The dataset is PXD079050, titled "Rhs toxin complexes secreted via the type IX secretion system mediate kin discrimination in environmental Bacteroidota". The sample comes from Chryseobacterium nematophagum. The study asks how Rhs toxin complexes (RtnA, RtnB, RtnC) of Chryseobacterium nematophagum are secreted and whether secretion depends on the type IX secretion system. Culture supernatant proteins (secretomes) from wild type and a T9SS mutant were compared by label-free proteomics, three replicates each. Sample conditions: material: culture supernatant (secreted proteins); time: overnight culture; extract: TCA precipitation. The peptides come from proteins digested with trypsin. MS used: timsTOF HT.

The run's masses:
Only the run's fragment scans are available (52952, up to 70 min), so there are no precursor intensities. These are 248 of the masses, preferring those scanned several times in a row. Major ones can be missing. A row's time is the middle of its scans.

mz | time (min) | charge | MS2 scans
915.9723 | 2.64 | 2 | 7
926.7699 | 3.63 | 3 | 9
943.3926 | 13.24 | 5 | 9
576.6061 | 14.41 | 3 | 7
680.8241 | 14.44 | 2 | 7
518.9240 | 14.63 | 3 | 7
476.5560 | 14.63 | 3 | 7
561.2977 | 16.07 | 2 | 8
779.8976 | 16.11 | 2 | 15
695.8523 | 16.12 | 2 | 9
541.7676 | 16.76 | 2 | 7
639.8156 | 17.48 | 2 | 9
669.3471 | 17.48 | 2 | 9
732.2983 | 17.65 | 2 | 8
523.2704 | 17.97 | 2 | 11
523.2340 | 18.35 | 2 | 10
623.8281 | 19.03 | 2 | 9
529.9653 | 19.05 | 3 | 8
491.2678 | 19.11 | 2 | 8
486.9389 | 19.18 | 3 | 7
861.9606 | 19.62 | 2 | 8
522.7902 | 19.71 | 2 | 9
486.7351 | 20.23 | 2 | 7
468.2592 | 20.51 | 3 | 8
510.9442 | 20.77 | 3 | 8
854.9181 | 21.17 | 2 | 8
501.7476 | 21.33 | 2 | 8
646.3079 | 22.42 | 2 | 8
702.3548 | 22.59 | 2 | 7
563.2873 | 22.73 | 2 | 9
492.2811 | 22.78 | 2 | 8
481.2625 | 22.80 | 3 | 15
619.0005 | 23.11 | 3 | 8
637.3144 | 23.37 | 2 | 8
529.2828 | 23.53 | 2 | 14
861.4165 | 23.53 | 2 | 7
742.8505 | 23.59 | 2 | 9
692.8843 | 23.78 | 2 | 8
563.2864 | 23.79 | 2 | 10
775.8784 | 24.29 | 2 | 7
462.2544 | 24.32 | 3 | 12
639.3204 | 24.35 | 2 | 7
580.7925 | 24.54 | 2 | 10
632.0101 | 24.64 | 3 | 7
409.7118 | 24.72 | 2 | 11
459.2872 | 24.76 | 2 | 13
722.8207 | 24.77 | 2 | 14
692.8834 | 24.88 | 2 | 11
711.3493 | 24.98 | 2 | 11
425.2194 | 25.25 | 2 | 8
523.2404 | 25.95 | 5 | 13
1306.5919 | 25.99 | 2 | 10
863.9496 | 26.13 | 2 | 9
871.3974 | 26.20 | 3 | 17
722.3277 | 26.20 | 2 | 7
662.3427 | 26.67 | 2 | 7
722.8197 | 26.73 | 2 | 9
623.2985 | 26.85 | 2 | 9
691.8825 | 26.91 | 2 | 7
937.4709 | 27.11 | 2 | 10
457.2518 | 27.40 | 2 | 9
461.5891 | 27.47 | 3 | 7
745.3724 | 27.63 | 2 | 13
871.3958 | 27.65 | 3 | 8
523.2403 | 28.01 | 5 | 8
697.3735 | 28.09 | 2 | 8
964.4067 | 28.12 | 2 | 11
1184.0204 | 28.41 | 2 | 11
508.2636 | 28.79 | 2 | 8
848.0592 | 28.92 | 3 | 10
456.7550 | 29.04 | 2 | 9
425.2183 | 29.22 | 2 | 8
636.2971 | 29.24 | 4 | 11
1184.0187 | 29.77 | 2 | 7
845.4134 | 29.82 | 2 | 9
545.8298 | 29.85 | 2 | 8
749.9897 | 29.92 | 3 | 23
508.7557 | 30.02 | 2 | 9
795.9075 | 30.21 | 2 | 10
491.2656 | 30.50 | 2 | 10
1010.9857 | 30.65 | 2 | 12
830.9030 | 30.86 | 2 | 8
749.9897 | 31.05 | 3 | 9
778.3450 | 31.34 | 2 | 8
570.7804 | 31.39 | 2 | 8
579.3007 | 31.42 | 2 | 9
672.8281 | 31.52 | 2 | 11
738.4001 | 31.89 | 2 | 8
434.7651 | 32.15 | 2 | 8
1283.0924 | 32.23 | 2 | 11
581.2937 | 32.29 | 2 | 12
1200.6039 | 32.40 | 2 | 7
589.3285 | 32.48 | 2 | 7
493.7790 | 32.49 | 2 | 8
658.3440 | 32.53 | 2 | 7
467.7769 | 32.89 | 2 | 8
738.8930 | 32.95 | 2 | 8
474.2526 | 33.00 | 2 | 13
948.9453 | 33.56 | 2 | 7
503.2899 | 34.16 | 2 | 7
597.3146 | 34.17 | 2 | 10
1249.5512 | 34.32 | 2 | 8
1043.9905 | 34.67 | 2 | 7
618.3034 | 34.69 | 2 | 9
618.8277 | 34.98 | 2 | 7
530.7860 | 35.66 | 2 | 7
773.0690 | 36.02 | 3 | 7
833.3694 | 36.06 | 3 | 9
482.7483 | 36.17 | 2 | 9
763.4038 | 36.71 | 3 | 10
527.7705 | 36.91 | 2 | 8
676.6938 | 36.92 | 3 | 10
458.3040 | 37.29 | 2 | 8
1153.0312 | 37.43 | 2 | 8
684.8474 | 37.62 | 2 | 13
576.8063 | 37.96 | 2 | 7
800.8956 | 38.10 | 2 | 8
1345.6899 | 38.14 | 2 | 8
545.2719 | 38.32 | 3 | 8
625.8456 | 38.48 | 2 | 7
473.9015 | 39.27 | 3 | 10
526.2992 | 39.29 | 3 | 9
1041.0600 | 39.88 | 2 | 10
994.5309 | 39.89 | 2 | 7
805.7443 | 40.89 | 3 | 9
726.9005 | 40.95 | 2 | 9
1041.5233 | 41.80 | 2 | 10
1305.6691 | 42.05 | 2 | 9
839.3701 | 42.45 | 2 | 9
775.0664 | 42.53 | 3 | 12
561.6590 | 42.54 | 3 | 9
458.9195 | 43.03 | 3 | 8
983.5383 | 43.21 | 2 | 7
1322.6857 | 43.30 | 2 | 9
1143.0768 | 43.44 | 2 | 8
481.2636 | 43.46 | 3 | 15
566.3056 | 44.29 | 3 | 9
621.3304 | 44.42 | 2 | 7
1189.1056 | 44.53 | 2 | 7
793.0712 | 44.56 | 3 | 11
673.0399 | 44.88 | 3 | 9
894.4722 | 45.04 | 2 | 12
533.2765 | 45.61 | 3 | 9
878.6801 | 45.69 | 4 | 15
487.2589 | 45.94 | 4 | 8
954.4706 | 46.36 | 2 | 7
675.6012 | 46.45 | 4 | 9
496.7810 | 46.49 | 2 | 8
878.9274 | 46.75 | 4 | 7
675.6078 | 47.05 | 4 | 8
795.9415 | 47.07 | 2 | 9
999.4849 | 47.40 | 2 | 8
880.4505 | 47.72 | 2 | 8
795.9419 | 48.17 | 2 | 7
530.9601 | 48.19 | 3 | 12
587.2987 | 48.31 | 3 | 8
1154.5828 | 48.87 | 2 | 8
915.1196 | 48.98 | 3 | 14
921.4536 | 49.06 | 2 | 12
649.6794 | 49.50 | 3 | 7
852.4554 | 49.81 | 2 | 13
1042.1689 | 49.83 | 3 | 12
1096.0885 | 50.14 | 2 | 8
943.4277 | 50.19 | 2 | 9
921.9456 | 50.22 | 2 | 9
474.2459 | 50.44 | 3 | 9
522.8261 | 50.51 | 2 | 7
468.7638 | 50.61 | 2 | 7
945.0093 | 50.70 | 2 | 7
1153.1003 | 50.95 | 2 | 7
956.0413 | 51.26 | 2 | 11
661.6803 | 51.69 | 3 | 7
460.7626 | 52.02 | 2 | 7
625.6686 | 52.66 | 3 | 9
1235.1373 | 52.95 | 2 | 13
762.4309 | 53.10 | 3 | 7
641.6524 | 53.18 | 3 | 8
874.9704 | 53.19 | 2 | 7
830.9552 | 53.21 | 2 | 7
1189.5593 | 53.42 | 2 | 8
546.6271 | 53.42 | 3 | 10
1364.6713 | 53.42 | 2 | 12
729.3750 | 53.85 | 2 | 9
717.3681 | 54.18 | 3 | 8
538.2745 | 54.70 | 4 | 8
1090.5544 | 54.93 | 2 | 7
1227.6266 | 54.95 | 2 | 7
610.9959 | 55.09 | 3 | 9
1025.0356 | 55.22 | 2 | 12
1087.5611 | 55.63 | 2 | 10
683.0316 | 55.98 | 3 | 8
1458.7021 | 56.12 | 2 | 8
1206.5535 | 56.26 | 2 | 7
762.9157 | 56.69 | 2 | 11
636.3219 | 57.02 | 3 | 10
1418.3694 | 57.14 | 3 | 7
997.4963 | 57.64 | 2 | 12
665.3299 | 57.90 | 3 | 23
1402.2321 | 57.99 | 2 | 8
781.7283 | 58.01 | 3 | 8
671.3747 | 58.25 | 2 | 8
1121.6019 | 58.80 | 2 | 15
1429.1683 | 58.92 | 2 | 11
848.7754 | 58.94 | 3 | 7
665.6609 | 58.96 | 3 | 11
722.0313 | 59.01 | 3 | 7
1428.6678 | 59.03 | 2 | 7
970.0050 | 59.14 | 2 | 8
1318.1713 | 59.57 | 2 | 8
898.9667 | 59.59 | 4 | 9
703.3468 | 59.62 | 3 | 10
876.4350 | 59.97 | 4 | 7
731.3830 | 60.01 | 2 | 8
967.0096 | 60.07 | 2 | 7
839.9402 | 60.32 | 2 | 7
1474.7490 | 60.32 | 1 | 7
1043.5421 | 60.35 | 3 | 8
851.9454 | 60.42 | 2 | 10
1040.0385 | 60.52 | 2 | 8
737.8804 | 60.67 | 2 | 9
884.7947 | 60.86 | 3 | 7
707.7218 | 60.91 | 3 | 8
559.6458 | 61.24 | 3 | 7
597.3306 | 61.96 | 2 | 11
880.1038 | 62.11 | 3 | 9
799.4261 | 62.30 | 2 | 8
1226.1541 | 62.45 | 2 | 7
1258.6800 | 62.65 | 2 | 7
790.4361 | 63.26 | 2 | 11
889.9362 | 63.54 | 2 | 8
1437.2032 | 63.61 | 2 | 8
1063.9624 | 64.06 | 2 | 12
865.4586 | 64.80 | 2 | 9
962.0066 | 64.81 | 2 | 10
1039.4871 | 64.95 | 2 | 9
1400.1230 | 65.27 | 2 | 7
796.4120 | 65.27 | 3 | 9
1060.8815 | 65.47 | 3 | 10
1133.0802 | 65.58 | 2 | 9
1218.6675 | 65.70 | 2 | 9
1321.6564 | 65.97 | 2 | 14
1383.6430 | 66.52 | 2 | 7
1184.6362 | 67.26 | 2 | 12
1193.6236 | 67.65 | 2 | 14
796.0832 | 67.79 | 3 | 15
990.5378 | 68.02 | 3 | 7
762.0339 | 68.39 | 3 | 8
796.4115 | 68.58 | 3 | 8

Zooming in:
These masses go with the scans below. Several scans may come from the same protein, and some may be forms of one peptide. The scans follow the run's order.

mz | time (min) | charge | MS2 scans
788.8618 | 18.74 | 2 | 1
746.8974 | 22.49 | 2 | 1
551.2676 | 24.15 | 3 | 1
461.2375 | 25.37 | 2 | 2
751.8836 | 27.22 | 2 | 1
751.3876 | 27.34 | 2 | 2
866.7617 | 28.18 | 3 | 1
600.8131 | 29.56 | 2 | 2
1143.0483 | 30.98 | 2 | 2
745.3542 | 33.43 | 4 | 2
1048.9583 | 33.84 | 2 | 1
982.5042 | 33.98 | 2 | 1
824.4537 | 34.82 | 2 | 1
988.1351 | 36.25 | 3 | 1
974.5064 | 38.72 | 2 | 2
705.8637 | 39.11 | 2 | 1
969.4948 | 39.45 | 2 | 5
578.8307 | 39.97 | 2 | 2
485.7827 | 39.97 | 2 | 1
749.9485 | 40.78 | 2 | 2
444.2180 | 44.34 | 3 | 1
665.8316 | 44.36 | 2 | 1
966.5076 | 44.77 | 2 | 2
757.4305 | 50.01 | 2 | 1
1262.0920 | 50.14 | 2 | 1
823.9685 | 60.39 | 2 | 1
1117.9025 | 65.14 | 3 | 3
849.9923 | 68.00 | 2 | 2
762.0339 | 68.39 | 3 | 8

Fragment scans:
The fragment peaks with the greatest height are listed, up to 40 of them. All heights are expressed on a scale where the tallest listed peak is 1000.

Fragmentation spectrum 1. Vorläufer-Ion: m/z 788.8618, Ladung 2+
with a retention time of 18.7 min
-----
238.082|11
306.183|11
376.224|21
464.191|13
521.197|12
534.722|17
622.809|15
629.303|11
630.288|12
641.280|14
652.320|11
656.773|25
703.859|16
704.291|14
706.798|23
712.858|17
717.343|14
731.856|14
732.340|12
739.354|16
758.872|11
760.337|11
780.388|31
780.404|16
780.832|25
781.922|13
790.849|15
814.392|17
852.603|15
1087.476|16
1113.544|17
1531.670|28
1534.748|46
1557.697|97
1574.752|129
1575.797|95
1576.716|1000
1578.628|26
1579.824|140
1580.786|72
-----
Suggested sequence: GGGEYGKNWHDAGTK
P(correct): 90%
Source protein: prolyl oligopeptidase (D1632_01215, A0A3M7LGG9)
Fragment annotation: parent+ 1576.716, b13-NH3++ 656.773, b14-H2O++ 706.798, y4+ 376.224, y7+ 814.392, y10+ 1113.544, y11-NH3++ 630.288, b6+ 521.197, y14++ 760.337

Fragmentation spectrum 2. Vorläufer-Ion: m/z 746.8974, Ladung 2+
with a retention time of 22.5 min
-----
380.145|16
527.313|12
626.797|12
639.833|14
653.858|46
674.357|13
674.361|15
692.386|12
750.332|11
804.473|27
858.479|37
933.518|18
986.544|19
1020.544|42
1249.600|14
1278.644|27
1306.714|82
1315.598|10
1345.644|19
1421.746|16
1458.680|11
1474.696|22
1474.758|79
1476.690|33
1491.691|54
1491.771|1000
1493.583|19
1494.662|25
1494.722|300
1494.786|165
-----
Suggested sequence: ADTGKSELYQRPK
P(correct): 90%
Source protein: prolyl oligopeptidase (D1632_01215, A0A3M7LGG9)
Fragment annotation: y11+ 1306.714, y11++ 653.858, y8+ 1020.544, y6+ 804.473, y7+ 933.518, y12+ 1421.746, y5-NH3+ 674.361, b11+ 1249.600

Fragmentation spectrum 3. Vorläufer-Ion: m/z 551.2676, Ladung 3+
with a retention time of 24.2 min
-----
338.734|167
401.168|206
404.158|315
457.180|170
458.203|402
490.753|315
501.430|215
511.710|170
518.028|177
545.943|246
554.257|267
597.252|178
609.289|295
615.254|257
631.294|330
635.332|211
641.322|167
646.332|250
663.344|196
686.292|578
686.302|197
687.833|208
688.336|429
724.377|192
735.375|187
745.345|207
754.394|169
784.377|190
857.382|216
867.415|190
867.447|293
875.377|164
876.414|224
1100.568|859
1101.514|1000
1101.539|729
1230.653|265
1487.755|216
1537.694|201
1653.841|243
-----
Suggested sequence: C(cam)KDPNAVNEWYKK
P(correct): 90%
Source protein: VOC family protein (D1632_09610, A0A3M7LCT7)
Fragment annotation: b6+ 686.292, b3+ 404.158, y6+ 867.447, b5+ 615.254, y5-H2O+ 735.375, b5-H2O+ 597.252

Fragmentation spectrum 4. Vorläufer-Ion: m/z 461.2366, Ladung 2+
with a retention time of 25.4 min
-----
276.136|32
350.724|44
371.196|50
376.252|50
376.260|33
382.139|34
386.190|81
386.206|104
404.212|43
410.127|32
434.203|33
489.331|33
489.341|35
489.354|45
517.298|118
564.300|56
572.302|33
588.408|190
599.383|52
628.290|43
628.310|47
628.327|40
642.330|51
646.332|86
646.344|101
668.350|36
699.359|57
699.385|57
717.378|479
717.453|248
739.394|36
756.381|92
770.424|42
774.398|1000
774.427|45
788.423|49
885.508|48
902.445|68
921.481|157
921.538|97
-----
Suggested sequence: FGAELQEK
P(correct): 99%
Source protein: prolyl oligopeptidase (D1632_01215, A0A3M7LGG9)
Fragment annotation: y7+ 774.398, y6+ 717.378, y4+ 517.298, y3-H2O+ 386.206, y5+ 646.344, y7-H2O+ 756.381, b6+ 646.332, y6-H2O+ 699.359, b6-H2O+ 628.310, y3+ 404.212, y5-H2O+ 628.327, b3+ 276.136
Probable co-eluting peptide: GFEVITKK, charge 2, m/z 461.27; its peaks: y3+ 376.252, y4+ 489.341, y5+ 588.408, y6+ 717.453

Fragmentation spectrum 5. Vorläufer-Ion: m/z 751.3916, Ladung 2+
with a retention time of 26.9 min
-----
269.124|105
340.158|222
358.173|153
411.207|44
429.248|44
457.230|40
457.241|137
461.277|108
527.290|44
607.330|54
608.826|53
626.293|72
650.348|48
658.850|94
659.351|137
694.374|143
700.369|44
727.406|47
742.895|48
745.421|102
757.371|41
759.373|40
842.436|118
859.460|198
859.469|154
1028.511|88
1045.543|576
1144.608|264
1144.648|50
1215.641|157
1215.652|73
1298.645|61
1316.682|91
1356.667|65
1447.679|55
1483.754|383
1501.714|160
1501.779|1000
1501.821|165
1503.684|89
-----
Suggested sequence: NATAVWNGNIKEGK
P(correct): 99%
Source protein: OsmC family peroxiredoxin (D1632_03025, A0A3M7LFJ7)
Fragment annotation: parent+ 1501.779, y9+ 1045.543, y10+ 1144.608, b4-H2O+ 340.158, y8+ 859.460, b4+ 358.173, y13++ 694.374, y12++ 13C 659.351, b5+ 457.241, y8-NH3+ 842.436, y4+ 461.277, b3-H2O+ 269.124, y7+ 745.421, y12++ 658.850, y12+ 1316.682, y9-NH3+ 1028.511, y11+ 1215.652, b6-NH3+ 626.293, b12+ 1298.645, y12-NH3++ 650.348, y7-H2O+ 727.406, a5+ 429.248, b7+ 757.371

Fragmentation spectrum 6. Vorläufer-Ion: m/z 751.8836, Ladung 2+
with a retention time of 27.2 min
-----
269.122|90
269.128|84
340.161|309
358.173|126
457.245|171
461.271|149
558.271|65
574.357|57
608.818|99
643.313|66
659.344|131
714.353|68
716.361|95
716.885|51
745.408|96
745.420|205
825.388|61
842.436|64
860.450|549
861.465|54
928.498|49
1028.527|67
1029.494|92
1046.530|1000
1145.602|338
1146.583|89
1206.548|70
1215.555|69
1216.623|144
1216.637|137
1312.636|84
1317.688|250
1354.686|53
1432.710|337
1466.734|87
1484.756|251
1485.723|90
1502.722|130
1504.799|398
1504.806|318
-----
Compared with scan 5, this peptide measures about 0.98 Da heavier. Recurring here: that scan's b4+, b5+, y4+ and y7+. Shifted by that mass: scan 5's y8+ to 860.450, y9+ to 1046.530, y10+ to 1145.602, y11+ to 1216.637, y12+ to 1317.688.
Suggested sequence: NATAVWN(deam)GNIKEGK
P(correct): 98%
Source protein: OsmC family peroxiredoxin (D1632_03025, A0A3M7LFJ7)
Fragment annotation: y9+ 1046.530, y8+ 860.450, y10+ 1145.602, b4-H2O+ 340.161, y12+ 1317.688, y7+ 745.420, b5+ 457.245, y4+ 461.271, y11+ 1216.637, y12++ 659.344, b4+ 358.173, y11++ 608.818, y9-NH3+ 1029.494, b3-H2O+ 269.122, y9-H2O+ 1028.527, b6+ 643.313, y8-H2O+ 842.436, y5+ 574.357

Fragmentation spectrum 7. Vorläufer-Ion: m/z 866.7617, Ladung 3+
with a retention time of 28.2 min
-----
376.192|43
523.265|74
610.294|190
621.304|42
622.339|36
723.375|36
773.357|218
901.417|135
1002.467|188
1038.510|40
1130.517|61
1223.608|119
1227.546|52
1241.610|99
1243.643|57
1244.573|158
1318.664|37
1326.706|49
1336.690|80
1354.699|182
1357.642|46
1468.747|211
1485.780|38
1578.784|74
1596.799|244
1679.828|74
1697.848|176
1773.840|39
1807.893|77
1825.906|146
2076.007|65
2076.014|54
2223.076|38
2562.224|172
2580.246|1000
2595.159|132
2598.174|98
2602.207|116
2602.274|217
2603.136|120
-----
Suggested sequence: EGKGHITTQSTTLNQTQYSFNSR
P(correct): 99%
Source protein: OsmC family peroxiredoxin (D1632_03025, A0A3M7LFJ7)
Fragment annotation: b15+ 1596.799, y6+ 773.357, b14+ 1468.747, y5+ 610.294, y8+ 1002.467, b13+ 1354.699, b16+ 1697.848, y10+ 1244.573, b17+ 1825.906, y7+ 901.417, b12-H2O+ 1223.608, b12+ 1241.610, b13-H2O+ 1336.690, b17-H2O+ 1807.893, y4+ 523.265, b15-H2O+ 1578.784, b16-H2O+ 1679.828, b19+ 2076.007, y9+ 1130.517, y10-NH3+ 1227.546, a13+ 1326.706, y11+ 1357.642, y3+ 376.192, b12++ 621.304, b19++ 1038.510, b20+ 2223.076, b7+ 723.375, b6+ 622.339

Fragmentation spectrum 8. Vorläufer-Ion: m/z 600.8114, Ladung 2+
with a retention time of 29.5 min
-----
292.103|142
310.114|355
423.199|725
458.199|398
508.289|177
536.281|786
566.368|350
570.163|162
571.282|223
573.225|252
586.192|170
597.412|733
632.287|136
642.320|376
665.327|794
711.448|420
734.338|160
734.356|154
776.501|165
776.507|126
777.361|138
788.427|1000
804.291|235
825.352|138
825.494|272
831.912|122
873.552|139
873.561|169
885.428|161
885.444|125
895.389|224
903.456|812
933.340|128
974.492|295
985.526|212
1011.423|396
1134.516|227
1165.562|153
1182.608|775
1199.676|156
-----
Suggested sequence: QSC(cam)NNPVLLR
P(correct): 90%
Source protein: prolyl oligopeptidase (D1632_01215, A0A3M7LGG9)
Fragment annotation: y5+ 597.412, y6+ 711.448, y7+ 825.494, y8+ 985.526, b5-H2O+ 586.192

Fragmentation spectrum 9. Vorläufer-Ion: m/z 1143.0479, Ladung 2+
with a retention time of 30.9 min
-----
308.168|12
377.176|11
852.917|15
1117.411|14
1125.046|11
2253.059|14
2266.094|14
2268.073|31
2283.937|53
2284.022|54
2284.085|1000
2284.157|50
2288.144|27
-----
Suggested sequence: GHITTQSTTLNQTQYSFN(deam)SR
P(correct): 30%
Also possible: GHITTQ(deam)STTLNQTQYSFNSR (confidence 5%); GHITTQSTTLNQ(deam)TQYSFNSR (confidence 5%); GHITTQSTTLNQTQ(deam)YSFNSR (confidence 5%); other (confidence 55%)
Localization is not certain.
Source protein: OsmC family peroxiredoxin (D1632_03025, A0A3M7LFJ7), if the peptide is right
Fragment annotation for the leading candidate: b3+ 308.168, y3+ 377.176

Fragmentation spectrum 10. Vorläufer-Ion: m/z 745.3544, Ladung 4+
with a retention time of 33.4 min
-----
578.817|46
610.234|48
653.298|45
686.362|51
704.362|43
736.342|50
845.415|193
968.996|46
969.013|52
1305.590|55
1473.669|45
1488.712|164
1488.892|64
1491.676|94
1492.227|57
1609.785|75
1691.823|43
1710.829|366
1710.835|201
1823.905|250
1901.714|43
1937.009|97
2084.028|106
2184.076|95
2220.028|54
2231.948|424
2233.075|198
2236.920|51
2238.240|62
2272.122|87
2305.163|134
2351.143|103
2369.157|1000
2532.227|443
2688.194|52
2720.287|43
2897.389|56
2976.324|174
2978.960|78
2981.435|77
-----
Suggested sequence: ANTC(cam)YPSTM(ox)IITSDHDDRVVPAHSFK
P(correct): 90%
Source protein: prolyl oligopeptidase (D1632_01215, A0A3M7LGG9)
Fragment annotation: y21+ 2369.157, y22+ 2532.227, y15+ 1710.829, y16+ 1823.905, y21-CH4SO+ 2305.163, y18+ 2084.028, y21-H2O+ 2351.143, y17+ 1937.009, y20+ 2272.122, y14+ 1609.785, y6+ 686.362, b5+ 610.234, y17++ 968.996, y12++ 704.362

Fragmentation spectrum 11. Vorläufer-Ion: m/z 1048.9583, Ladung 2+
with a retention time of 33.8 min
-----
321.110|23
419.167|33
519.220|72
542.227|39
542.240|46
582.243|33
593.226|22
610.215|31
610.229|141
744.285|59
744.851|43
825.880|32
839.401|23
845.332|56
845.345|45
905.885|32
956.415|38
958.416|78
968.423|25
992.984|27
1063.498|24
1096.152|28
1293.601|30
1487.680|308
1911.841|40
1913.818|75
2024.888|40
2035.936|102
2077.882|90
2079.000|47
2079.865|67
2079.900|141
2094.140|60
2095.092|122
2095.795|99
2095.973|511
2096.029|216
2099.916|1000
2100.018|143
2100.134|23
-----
Suggested sequence: ANTC(cam)YPSTMIITSDHDDR
P(correct): 90%
Source protein: prolyl oligopeptidase (D1632_01215, A0A3M7LGG9)
Fragment annotation: y13+ 1487.680, b5+ 610.229, y8+ 958.416, y6+ 744.285, y7+ 845.345, y16+ 1911.841, y4+ 542.227, y16++ 956.415, y14++ 825.880, y15++ 905.885

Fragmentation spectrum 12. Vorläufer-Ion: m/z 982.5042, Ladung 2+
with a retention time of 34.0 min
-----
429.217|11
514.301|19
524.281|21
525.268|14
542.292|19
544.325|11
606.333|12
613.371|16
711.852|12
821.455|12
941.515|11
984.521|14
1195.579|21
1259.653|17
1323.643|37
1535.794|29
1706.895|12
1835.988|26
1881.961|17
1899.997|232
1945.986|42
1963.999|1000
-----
Suggested sequence: SNGGLLVGATM(ox)TM(ox)RPDLAK
P(correct): 60%
Also possible: other (confidence 40%)
Source protein: prolyl oligopeptidase (D1632_01215, A0A3M7LGG9), if the peptide is right
Fragment annotation: parent+ 1963.999, y12+ 1323.643, y14+ 1535.794, y10+ 1195.579, b6-H2O+ 524.281, a6+ 514.301, b6+ 542.292, b6-NH3+ 525.268, y13++ 711.852

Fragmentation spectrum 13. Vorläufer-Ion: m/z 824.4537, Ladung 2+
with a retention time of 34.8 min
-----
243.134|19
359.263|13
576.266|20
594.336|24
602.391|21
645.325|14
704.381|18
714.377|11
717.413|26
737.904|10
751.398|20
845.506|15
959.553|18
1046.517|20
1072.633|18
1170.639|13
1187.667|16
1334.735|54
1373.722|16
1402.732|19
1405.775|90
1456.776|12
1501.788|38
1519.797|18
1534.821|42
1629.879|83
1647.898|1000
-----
Suggested sequence: IEAFDLNKDKDLVK
P(correct): 99%
Source protein: Thiol:disulfide interchange protein (D1632_15060, A0A3M7L8E8)
Fragment annotation: parent+ 1647.898, y12+ 1405.775, y11+ 1334.735, y13+ 1534.821, b13+ 1501.788, y6+ 717.413, y10++ 594.336, y5+ 602.391, b9+ 1046.517, b5+ 576.266, b13++ 751.398, b2+ 243.134, b12+ 1402.732, y9+ 1072.633, y8+ 959.553, y10+ 1187.667, y7+ 845.506, b11++ 645.325, y3+ 359.263, y10-NH3+ 1170.639

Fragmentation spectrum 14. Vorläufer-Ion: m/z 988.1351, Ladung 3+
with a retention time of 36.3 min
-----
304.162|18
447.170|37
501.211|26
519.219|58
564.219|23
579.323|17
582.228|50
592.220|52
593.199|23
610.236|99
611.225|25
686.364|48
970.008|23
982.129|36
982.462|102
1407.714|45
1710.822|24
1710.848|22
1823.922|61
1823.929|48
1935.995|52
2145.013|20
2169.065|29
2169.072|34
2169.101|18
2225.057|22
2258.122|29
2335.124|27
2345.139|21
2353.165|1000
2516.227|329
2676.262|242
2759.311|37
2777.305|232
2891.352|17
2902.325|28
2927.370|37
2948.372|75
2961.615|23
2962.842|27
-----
Compared with scan 10, the neutral mass is about 16.01 Da lighter. Recurring here: scan 10's b5+, y6+, y15+ and y16+. Shifted by that mass: that scan's y21+ to 2353.165, y22+ to 2516.227.
Suggested sequence: ANTC(cam)YPSTMIITSDHDDRVVPAHSFK
P(correct): 90%
Source protein: prolyl oligopeptidase (D1632_01215, A0A3M7LGG9)
Fragment annotation: y21+ 2353.165, y22+ 2516.227, y23+ 2676.262, y24+ 2777.305, parent-NH3+++ 982.462, b5+ 610.236, y16+ 1823.922, b5-H2O+ 592.220, y6+ 686.364, y12+ 1407.714, y24-H2O+ 2759.311, b4+ 447.170, parent-H2O+++ 982.129, y19+ 2169.072, y15+ 1710.822, b5-NH3+ 593.199, y25+ 2891.352

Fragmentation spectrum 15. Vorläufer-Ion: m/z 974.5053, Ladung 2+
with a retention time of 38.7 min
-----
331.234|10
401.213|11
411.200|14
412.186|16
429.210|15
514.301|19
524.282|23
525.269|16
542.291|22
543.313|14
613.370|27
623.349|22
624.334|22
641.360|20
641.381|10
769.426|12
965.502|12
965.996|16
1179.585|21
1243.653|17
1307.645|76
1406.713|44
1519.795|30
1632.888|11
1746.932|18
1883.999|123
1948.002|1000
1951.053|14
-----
Suggested sequence: SNGGLLVGATM(ox)TMRPDLAK
P(correct): 50%
Also possible: SNGGLLVGATMTM(ox)RPDLAK (confidence 40%)
Localization is not certain.
Source protein: prolyl oligopeptidase (D1632_01215, A0A3M7LGG9)
Fragment annotation for the leading candidate: parent+ 1948.002, y12+ 1307.645, y13+ 1406.713, y14+ 1519.795, a7+ 613.370, b6-H2O+ 524.282, b7-NH3+ 624.334, b6+ 542.291, b7-H2O+ 623.349, y10+ 1179.585, b7+ 641.360, a6+ 514.301, y17+ 1746.932, y12-CH4SO+ 1243.653, b6-NH3+ 525.269, parent-NH3++ 965.996, b5-NH3+ 412.186, b5+ 429.210, b5-H2O+ 411.200, y5+ 543.313, b9+ 769.426, parent-H2O++ 965.502, a5+ 401.213, y15+ 1632.888, y3+ 331.234

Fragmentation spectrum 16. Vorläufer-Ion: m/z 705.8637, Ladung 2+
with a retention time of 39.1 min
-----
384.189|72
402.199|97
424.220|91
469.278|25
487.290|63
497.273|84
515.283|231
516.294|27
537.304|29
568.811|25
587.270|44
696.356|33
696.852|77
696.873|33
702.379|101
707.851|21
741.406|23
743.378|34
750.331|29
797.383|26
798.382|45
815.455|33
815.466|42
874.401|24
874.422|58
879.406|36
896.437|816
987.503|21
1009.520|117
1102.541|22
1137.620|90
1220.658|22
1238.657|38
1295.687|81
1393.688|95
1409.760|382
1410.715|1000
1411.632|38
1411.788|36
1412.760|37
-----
Suggested sequence: DGTKIPMMINYK
P(correct): 99%
Source protein: prolyl oligopeptidase (D1632_01215, A0A3M7LGG9)
Fragment annotation: parent+ 1410.715, y7+ 896.437, b5+ 515.283, y8+ 1009.520, b4+ 402.199, y3+ 424.220, y9+ 1137.620, b5-H2O+ 497.273, y11+ 1295.687, parent-H2O++ 696.852, b4-H2O+ 384.189, a5+ 487.290, b8+ 874.422, internal PMMIN 587.270, y10+ 1238.657, y7-NH3+ 879.406, b7+ 743.378, internal PMMINY 750.331, y4+ 537.304, y10-H2O+ 1220.658, b9+ 987.503

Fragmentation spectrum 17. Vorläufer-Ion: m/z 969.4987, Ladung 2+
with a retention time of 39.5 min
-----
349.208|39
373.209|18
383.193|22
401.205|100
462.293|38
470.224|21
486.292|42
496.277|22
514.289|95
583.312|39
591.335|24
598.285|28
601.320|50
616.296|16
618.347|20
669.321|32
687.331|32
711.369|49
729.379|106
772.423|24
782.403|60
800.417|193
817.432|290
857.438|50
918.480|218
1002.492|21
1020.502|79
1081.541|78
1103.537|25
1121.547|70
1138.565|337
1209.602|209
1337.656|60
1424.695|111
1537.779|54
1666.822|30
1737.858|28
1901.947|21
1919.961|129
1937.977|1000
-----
Suggested sequence: LSAELSQAGYTPEELTTK
P(correct): 99%
Source protein: OsmC family peroxiredoxin (D1632_03025, A0A3M7LFJ7)
Fragment annotation: parent+ 1937.977, y10+ 1138.565, y7+ 817.432, y8+ 918.480, y11+ 1209.602, b8+ 800.417, y13+ 1424.695, b7+ 729.379, b4+ 401.205, b5+ 514.289, b10+ 1020.502, y9+ 1081.541, b11+ 1121.547, b8-H2O+ 782.403, y12+ 1337.656, y14+ 1537.779, b9+ 857.438, b6+ 601.320, b7-H2O+ 711.369, a5+ 486.292, y3+ 349.208, b6-H2O+ 583.312, y4+ 462.293, y15+ 1666.822, y16+ 1737.858, b11-H2O+ 1103.537, y5+ 591.335, a8+ 772.423, b4-H2O+ 383.193, b5-H2O+ 496.277, b10-H2O+ 1002.492, a4+ 373.209

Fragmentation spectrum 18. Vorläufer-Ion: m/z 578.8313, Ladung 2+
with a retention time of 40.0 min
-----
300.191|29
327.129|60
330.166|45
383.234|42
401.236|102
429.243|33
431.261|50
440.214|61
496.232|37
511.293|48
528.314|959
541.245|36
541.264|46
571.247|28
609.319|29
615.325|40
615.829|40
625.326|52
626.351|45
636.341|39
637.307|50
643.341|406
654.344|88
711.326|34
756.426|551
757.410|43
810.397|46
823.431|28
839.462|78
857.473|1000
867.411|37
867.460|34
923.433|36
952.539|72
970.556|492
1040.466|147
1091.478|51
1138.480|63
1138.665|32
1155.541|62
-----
Suggested sequence: SVITLDPNIGK
P(correct): 99%
Source protein: OsmC family peroxiredoxin (D1632_03025, A0A3M7LFJ7)
Fragment annotation: y8+ 857.473, y5+ 528.314, y7+ 756.426, y9+ 970.556, y6+ 643.341, b4+ 401.236, y8-H2O+ 839.462, y9-H2O+ 952.539, internal LDPN 440.214, internal DPN 327.129, y6-H2O+ 625.326, y4+ 431.261, y5-NH3+ 511.293, internal TLD 330.166, y8++ 429.243, b3+ 300.191

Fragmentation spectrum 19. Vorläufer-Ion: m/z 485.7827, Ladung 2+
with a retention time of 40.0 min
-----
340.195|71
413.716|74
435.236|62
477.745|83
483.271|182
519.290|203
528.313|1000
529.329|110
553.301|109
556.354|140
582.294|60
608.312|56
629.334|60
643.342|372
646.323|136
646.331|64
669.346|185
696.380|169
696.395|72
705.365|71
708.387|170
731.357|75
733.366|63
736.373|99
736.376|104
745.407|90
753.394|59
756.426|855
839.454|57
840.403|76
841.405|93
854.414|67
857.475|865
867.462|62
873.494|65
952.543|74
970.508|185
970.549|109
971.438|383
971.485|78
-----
Against scan 18, the neutral mass is about 186.10 Da lighter. Shared peaks include scan 18's y5+, y6+, y7+ and y8+.
Suggested sequence: ITLDPNIGK
P(correct): 99%
Source protein: OsmC family peroxiredoxin (D1632_03025, A0A3M7LFJ7)
Fragment annotation: y5+ 528.313, y8+ 857.475, y7+ 756.426, y6+ 643.342, y8-H2O+ 839.454

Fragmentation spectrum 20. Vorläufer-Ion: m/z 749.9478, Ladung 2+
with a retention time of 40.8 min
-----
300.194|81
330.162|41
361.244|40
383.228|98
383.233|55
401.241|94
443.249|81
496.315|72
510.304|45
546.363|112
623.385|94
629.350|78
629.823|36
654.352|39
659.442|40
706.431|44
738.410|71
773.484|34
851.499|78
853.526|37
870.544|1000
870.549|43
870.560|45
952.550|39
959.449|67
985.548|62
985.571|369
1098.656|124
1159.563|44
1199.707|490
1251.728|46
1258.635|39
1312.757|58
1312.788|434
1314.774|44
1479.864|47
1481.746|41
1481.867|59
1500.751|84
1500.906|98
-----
Against scan 18, the neutral mass is about 342.23 Da heavier. The peaks in common include that scan's b3+ and b4+. Moved by the same mass: that scan's y4+ to 773.484 (y7+ here), y5+ to 870.544 (y8+ here), y6+ to 985.571 (y9+ here), y7+ to 1098.656 (y10+ here), y8+ to 1199.707 (y11+ here).
Suggested sequence: SVITLDPNIGKITK
P(correct): 99%
Source protein: OsmC family peroxiredoxin (D1632_03025, A0A3M7LFJ7)
Fragment annotation: y8+ 870.544, y11+ 1199.707, y12+ 1312.788, y9+ 985.571, y10+ 1098.656, y5+ 546.363, b4-H2O+ 383.228, b4+ 401.241, b3+ 300.194, internal ITLD 443.249, b6+ 629.350, b5-H2O+ 496.315, b12+ 1251.728, internal PNIGK 510.304, y13++ 706.431, y3+ 361.244, y6+ 659.442, y8-NH3+ 853.526, y7+ 773.484

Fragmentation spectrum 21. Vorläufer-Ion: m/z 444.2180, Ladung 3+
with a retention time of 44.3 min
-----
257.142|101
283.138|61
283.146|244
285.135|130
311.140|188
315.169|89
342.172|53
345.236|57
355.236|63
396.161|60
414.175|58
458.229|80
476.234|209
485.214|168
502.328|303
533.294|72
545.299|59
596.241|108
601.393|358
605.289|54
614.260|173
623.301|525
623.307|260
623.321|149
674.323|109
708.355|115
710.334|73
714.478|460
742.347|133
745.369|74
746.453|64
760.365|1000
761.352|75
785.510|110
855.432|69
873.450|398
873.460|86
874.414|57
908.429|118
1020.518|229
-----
Suggested sequence: FYFIHFEAEK
P(correct): 90%
Source protein: Thiol:disulfide interchange protein (D1632_15060, A0A3M7L8E8)
Fragment annotation: y6+ 760.365, y5+ 623.301, y7+ 873.450, a2+ 283.146, y8+ 1020.518, y4+ 476.234, b2+ 311.140, internal HFEA 485.214, y6-H2O+ 742.347, internal HF 285.135, b5+ 708.355, internal HF-CO 257.142, y4-H2O+ 458.229, b6+ 855.432, y5-H2O+ 605.289

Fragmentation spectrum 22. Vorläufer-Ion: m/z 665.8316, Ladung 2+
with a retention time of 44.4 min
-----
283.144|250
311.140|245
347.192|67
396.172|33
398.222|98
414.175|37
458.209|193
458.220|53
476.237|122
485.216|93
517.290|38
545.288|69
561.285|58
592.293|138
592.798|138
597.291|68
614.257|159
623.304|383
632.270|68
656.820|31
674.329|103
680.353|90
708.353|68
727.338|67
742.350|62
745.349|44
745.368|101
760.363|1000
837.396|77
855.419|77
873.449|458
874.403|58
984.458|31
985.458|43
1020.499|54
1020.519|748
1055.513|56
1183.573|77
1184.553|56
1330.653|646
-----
The same neutral mass as scan 21, in a different charge state and at about the same time. Recurring here: that scan's b2+, b5+, b6+, y4+, y5+, y6+, y7+ and y8+.
Suggested sequence: FYFIHFEAEK
P(correct): 99%
Source protein: Thiol:disulfide interchange protein (D1632_15060, A0A3M7L8E8)
Fragment annotation: y6+ 760.363, y8+ 1020.519, parent+ 1330.653, y7+ 873.449, y5+ 623.304, a2+ 283.144, b2+ 311.140, b3+ 458.209, y9++ 13C 592.798, y9++ 592.293, y4+ 476.237, internal FIH 398.222, internal HFEA 485.216, a5+ 680.353, y9+ 1183.573, b6+ 855.419, internal FIHF 545.288, b5+ 708.353, y3+ 347.192, y6-H2O+ 742.350, internal YFIH 561.285, b9+ 1184.553, b8+ 1055.513, y4-H2O+ 458.220, internal HFE 414.175, b7+ 984.458, parent-H2O++ 656.820

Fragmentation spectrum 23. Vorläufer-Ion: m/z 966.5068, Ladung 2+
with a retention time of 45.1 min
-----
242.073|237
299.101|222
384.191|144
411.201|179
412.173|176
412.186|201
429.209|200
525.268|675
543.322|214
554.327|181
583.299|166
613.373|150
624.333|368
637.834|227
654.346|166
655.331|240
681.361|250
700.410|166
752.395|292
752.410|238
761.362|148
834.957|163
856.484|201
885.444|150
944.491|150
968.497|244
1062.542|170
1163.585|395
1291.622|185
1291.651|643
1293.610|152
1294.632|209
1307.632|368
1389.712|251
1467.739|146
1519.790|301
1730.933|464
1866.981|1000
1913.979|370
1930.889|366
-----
Suggested sequence: SNGGLLVGATMTMRPDLAK
P(correct): 90%
Source protein: prolyl oligopeptidase (D1632_01215, A0A3M7LGG9)
Fragment annotation: b6-NH3+ 525.268, y12+ 1291.651, y17+ 1730.933, y10+ 1163.585, b7-NH3+ 624.333, b9-NH3+ 752.395, b14+ 1389.712, b8-NH3+ 681.361, y14++ 752.410, b3-NH3+ 242.073, b4-NH3+ 299.101, y5+ 543.322, b5-NH3+ 412.186, b5+ 429.209, b5-H2O+ 411.201, y9+ 1062.542

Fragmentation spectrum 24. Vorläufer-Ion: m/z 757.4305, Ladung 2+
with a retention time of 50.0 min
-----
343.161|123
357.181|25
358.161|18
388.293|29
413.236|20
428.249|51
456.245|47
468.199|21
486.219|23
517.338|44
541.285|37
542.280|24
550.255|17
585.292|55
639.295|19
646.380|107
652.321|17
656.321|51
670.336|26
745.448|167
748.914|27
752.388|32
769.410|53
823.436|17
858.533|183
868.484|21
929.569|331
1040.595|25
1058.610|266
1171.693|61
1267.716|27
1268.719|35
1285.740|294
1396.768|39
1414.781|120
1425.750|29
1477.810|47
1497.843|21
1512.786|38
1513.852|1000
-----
Suggested sequence: VENLEALVEELKK
P(correct): 99%
Source protein: VOC family protein (D1632_09610, A0A3M7LCT7)
Fragment annotation: parent+ 1513.852, y8+ 929.569, y11+ 1285.740, y9+ 1058.610, y7+ 858.533, y6+ 745.448, b3+ 343.161, y12+ 1414.781, y5+ 646.380, y10+ 1171.693, b5+ 585.292, b7+ 769.410, a4+ 428.249, b6+ 656.321, b4+ 456.245, y4+ 517.338, y12-H2O+ 1396.768, y11-NH3+ 1268.719, b7-NH3+ 752.388, y3+ 388.293, y11-H2O+ 1267.716, parent-NH3++ 748.914, y9-H2O+ 1040.595, internal ENLE 486.219, b8+ 868.484, b6-NH3+ 639.295, internal VEE 358.161

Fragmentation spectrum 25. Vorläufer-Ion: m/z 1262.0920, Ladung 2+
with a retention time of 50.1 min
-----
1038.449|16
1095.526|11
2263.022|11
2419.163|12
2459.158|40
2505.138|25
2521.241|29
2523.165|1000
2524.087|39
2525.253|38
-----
Suggested sequence: FADGVGTNPEELLAAAHAGC(cam)FTM(ox)K
P(correct): 60%
Also possible: other (confidence 40%)
Source protein: OsmC family peroxiredoxin (D1632_03025, A0A3M7LFJ7), if the peptide is right
Fragment annotation: parent+ 2523.165, y9+ 1038.449, y21++ 1095.526

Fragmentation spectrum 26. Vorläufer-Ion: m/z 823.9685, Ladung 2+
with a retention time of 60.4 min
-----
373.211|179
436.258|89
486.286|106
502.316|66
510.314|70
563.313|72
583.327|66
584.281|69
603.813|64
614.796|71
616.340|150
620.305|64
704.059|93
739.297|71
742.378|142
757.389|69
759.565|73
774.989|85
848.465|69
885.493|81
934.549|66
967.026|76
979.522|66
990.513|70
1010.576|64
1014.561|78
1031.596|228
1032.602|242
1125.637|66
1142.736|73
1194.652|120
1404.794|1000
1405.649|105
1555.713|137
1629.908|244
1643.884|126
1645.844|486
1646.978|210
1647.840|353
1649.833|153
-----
Suggested sequence: NKPIYPLWIFLDK
P(correct): 90%
Source protein: Thiol:disulfide interchange protein (D1632_15060, A0A3M7L8E8)
Fragment annotation: y11+ 1404.794, y8+ 13C 1032.602, y8+ 1031.596, b5+ 616.340, y9+ 1194.652, b4-NH3+ 436.258, y8-NH3+ 1014.561, y7+ 934.549, b9+ 1125.637

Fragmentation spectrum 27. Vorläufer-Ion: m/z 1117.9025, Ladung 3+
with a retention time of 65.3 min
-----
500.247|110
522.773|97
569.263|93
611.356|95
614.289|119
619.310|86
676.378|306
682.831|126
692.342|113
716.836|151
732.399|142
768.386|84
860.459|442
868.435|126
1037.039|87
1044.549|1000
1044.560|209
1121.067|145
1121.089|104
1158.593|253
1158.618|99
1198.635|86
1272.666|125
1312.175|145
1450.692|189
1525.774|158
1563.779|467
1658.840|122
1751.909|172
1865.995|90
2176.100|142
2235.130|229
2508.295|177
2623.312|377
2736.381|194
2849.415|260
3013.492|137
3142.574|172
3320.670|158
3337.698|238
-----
Suggested sequence: LVNGNIEETYFTSLLGGGSGALNPSPSPISGFR
P(correct): 60%
Also possible: other (confidence 40%)
Source protein: Uncharacterized protein (D1632_04405, A0A3M7LD27), if the peptide is right
Fragment annotation: y10+ 1044.549, b14-H2O+ 1563.779, y8+ 860.459, y6+ 676.378, y11+ 1158.593, b13-H2O+ 1450.692, b16+ 1751.909, y16-H2O+ 1525.774, b22-H2O+ 2176.100, b31-NH3+ 3013.492, y10++ 522.773, b6+ 611.356, y20-H2O+ 1865.995

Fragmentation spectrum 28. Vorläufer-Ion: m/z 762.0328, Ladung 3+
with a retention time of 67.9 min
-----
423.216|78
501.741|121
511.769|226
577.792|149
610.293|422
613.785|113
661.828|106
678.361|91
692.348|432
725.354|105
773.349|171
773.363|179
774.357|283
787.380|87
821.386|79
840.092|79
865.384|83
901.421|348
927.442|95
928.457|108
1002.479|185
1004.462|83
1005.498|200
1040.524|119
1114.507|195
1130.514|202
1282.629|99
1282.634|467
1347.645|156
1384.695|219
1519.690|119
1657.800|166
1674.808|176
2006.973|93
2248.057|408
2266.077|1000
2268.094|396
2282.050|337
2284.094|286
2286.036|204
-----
Relative to scan 7, the neutral mass is about 314.19 Da lighter. The peaks in common include that scan's y5+, y6+, y7+, y8+ and y9+. Moved by the same mass: that scan's b12+ to 927.442 (b9+ here), b13+ to 1040.524 (b10+ here), b15+ to 1282.634 (b12+ here).
Suggested sequence: GHITTQSTTLNQTQYSFNSR
P(correct): 90%
Source protein: OsmC family peroxiredoxin (D1632_03025, A0A3M7LFJ7)
Fragment annotation: b12+ 1282.634, b13++ 692.348, y5+ 610.293, y7+ 901.421, parent+ 2284.094, b10-H2O++ 511.769, y9+ 1130.514, y8+ 1002.479, y6+ 773.363, b15+ 1674.808, b15-NH3+ 1657.800, b11++ 577.792, y8++ 501.741, b10+ 1040.524, y10-H2O++ 613.785, b7+ 725.354, b9+ 927.442

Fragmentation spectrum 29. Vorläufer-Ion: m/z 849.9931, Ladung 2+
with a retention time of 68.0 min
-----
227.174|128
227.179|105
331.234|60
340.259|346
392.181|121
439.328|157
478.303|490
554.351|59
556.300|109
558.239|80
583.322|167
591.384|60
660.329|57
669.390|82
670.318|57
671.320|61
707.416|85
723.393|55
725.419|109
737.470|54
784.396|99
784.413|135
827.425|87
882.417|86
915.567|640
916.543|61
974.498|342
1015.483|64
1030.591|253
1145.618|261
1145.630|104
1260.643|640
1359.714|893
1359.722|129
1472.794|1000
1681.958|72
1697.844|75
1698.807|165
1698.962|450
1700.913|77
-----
Suggested sequence: ILIVDDDPLNIFALK
P(correct): 99%
Source protein: Response regulator (D1632_09585, A0A3M7LCX6)
Fragment annotation: y13+ 1472.794, y12+ 1359.714, y8+ 915.567, y11+ 1260.643, y4+ 478.303, parent+ 1698.962, b3+ 340.259, y10+ 1145.618, y9+ 1030.591, b4+ 439.328, b7+ 784.413, b2+ 227.174, b6+ 669.390, y5+ 591.384, y3+ 331.234, b5+ 554.351

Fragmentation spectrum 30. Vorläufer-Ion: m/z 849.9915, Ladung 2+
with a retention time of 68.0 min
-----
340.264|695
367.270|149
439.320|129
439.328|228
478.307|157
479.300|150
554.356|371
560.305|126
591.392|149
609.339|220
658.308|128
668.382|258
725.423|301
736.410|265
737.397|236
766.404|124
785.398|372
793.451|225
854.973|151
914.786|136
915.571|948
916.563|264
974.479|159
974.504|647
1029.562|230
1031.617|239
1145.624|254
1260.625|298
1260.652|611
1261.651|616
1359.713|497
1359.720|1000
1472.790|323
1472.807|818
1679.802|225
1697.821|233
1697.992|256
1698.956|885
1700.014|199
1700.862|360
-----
Same precursor as scan 29 and at about the same time. The peaks in common include scan 29's b5+, y4+, y5+, y8+, y10+, y11+, y12+ and y13+.
Suggested sequence: ILIVDDDPLNIFALK
P(correct): 99%
Source protein: Response regulator (D1632_09585, A0A3M7LCX6)
Fragment annotation: y8+ 915.571, y13+ 1472.807, b3+ 340.264, y11+ 13C 1261.651, y11+ 1260.652, y12+ 1359.713, b5+ 554.356, y10+ 1145.624, b4+ 439.328, y14++ 793.451, y4+ 478.307, y5+ 591.392, b7-H2O+ 766.404

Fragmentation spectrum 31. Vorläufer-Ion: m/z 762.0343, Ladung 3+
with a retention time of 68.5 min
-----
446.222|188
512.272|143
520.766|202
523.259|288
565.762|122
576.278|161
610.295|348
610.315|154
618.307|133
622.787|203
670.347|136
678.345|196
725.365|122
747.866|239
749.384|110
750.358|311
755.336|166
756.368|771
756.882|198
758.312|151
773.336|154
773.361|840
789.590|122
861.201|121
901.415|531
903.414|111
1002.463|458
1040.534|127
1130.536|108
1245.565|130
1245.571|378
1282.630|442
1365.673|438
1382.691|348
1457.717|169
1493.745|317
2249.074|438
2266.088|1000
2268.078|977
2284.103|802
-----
Same precursor as scan 28. Shared peaks include that scan's b7+, b10+, b12+, y5+, y6+, y7+, y8+ and y9+.
Suggested sequence: GHITTQSTTLNQTQYSFNSR
P(correct): 90%
Source protein: OsmC family peroxiredoxin (D1632_03025, A0A3M7LFJ7)
Fragment annotation: y6+ 773.361, parent+ 2284.103, b14++ 756.368, y7+ 901.415, y8+ 1002.463, b12+ 1282.630, b13-H2O+ 1365.673, y5+ 610.295, b14-H2O+ 1493.745, y4+ 523.259, b14-NH3++ 747.866, y10++ 622.787, b10++ 520.766, y6-H2O+ 755.336, b10+ 1040.534, y9++ 565.762, b7+ 725.365, y9+ 1130.536

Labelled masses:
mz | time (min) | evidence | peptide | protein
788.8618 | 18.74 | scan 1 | GGGEYGKNWHDAGTK | prolyl oligopeptidase (A0A3M7LGG9)
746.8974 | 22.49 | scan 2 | ADTGKSELYQRPK | prolyl oligopeptidase (A0A3M7LGG9)
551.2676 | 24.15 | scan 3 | C(cam)KDPNAVNEWYKK | VOC family protein (A0A3M7LCT7)
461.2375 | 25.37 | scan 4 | FGAELQEK | prolyl oligopeptidase (A0A3M7LGG9)
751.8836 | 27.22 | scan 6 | NATAVWN(deam)GNIKEGK | OsmC family peroxiredoxin (A0A3M7LFJ7)
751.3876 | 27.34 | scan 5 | NATAVWNGNIKEGK | OsmC family peroxiredoxin (A0A3M7LFJ7)
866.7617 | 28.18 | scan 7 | EGKGHITTQSTTLNQTQYSFNSR | OsmC family peroxiredoxin (A0A3M7LFJ7)
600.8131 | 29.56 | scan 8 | QSC(cam)NNPVLLR | prolyl oligopeptidase (A0A3M7LGG9)
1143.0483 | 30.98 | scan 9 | GHITTQSTTLNQTQYSFN(deam)SR (only a guess) | OsmC family peroxiredoxin (A0A3M7LFJ7), if the peptide is right
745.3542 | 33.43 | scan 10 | ANTC(cam)YPSTM(ox)IITSDHDDRVVPAHSFK | prolyl oligopeptidase (A0A3M7LGG9)
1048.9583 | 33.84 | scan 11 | ANTC(cam)YPSTMIITSDHDDR | prolyl oligopeptidase (A0A3M7LGG9)
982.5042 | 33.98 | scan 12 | SNGGLLVGATM(ox)TM(ox)RPDLAK (uncertain) | prolyl oligopeptidase (A0A3M7LGG9), if the peptide is right
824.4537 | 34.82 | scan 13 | IEAFDLNKDKDLVK | Thiol:disulfide interchange protein (A0A3M7L8E8)
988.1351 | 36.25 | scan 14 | ANTC(cam)YPSTMIITSDHDDRVVPAHSFK | prolyl oligopeptidase (A0A3M7LGG9)
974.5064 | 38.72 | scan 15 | SNGGLLVGATM(ox)TMRPDLAK (site uncertain) | prolyl oligopeptidase (A0A3M7LGG9)
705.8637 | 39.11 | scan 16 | DGTKIPMMINYK | prolyl oligopeptidase (A0A3M7LGG9)
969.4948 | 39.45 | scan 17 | LSAELSQAGYTPEELTTK | OsmC family peroxiredoxin (A0A3M7LFJ7)
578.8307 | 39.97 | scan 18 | SVITLDPNIGK | OsmC family peroxiredoxin (A0A3M7LFJ7)
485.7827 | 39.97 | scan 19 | ITLDPNIGK | OsmC family peroxiredoxin (A0A3M7LFJ7)
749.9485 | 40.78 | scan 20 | SVITLDPNIGKITK | OsmC family peroxiredoxin (A0A3M7LFJ7)
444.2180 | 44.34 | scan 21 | FYFIHFEAEK | Thiol:disulfide interchange protein (A0A3M7L8E8)
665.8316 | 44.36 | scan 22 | FYFIHFEAEK | Thiol:disulfide interchange protein (A0A3M7L8E8)
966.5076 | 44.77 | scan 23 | SNGGLLVGATMTMRPDLAK | prolyl oligopeptidase (A0A3M7LGG9)
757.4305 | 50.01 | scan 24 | VENLEALVEELKK | VOC family protein (A0A3M7LCT7)
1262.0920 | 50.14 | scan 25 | FADGVGTNPEELLAAAHAGC(cam)FTM(ox)K (uncertain) | OsmC family peroxiredoxin (A0A3M7LFJ7), if the peptide is right
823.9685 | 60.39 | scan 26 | NKPIYPLWIFLDK | Thiol:disulfide interchange protein (A0A3M7L8E8)
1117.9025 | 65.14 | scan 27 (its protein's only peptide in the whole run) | LVNGNIEETYFTSLLGGGSGALNPSPSPISGFR (uncertain) | Uncharacterized protein (A0A3M7LD27), if the peptide is right (rests on one peptide)
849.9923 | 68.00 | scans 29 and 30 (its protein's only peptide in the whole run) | ILIVDDDPLNIFALK | Response regulator (A0A3M7LCX6) (rests on one peptide)
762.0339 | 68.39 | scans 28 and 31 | GHITTQSTTLNQTQYSFNSR | OsmC family peroxiredoxin (A0A3M7LFJ7)

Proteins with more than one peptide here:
- Scans 1, 2, 4, 8, 10, 11, 14, 15, 16 and 23: 8 peptides of prolyl oligopeptidase (D1632_01215, A0A3M7LGG9). These scans cover residues 416-428, 447-458, 506-520, 554-572 and 623-666 of its 701 residues. Scan 12 may belong here too.
- Scans 3 and 24: 2 peptides of VOC family protein (D1632_09610, A0A3M7LCT7). These scans cover residues 14-26 and 78-90 of its 126 residues.
- Scans 5, 6, 7, 17, 18, 19, 20, 28 and 31: 7 peptides of OsmC family peroxiredoxin (D1632_03025, A0A3M7LFJ7). These scans cover residues 4-37 and 62-93 of its 138 residues. Scans 9 and 25 may belong here too.
- Scans 13, 21, 22 and 26: 3 peptides of Thiol:disulfide interchange protein (D1632_15060, A0A3M7L8E8). These scans cover residues 52-65, 71-80 and 114-126 of its 153 residues.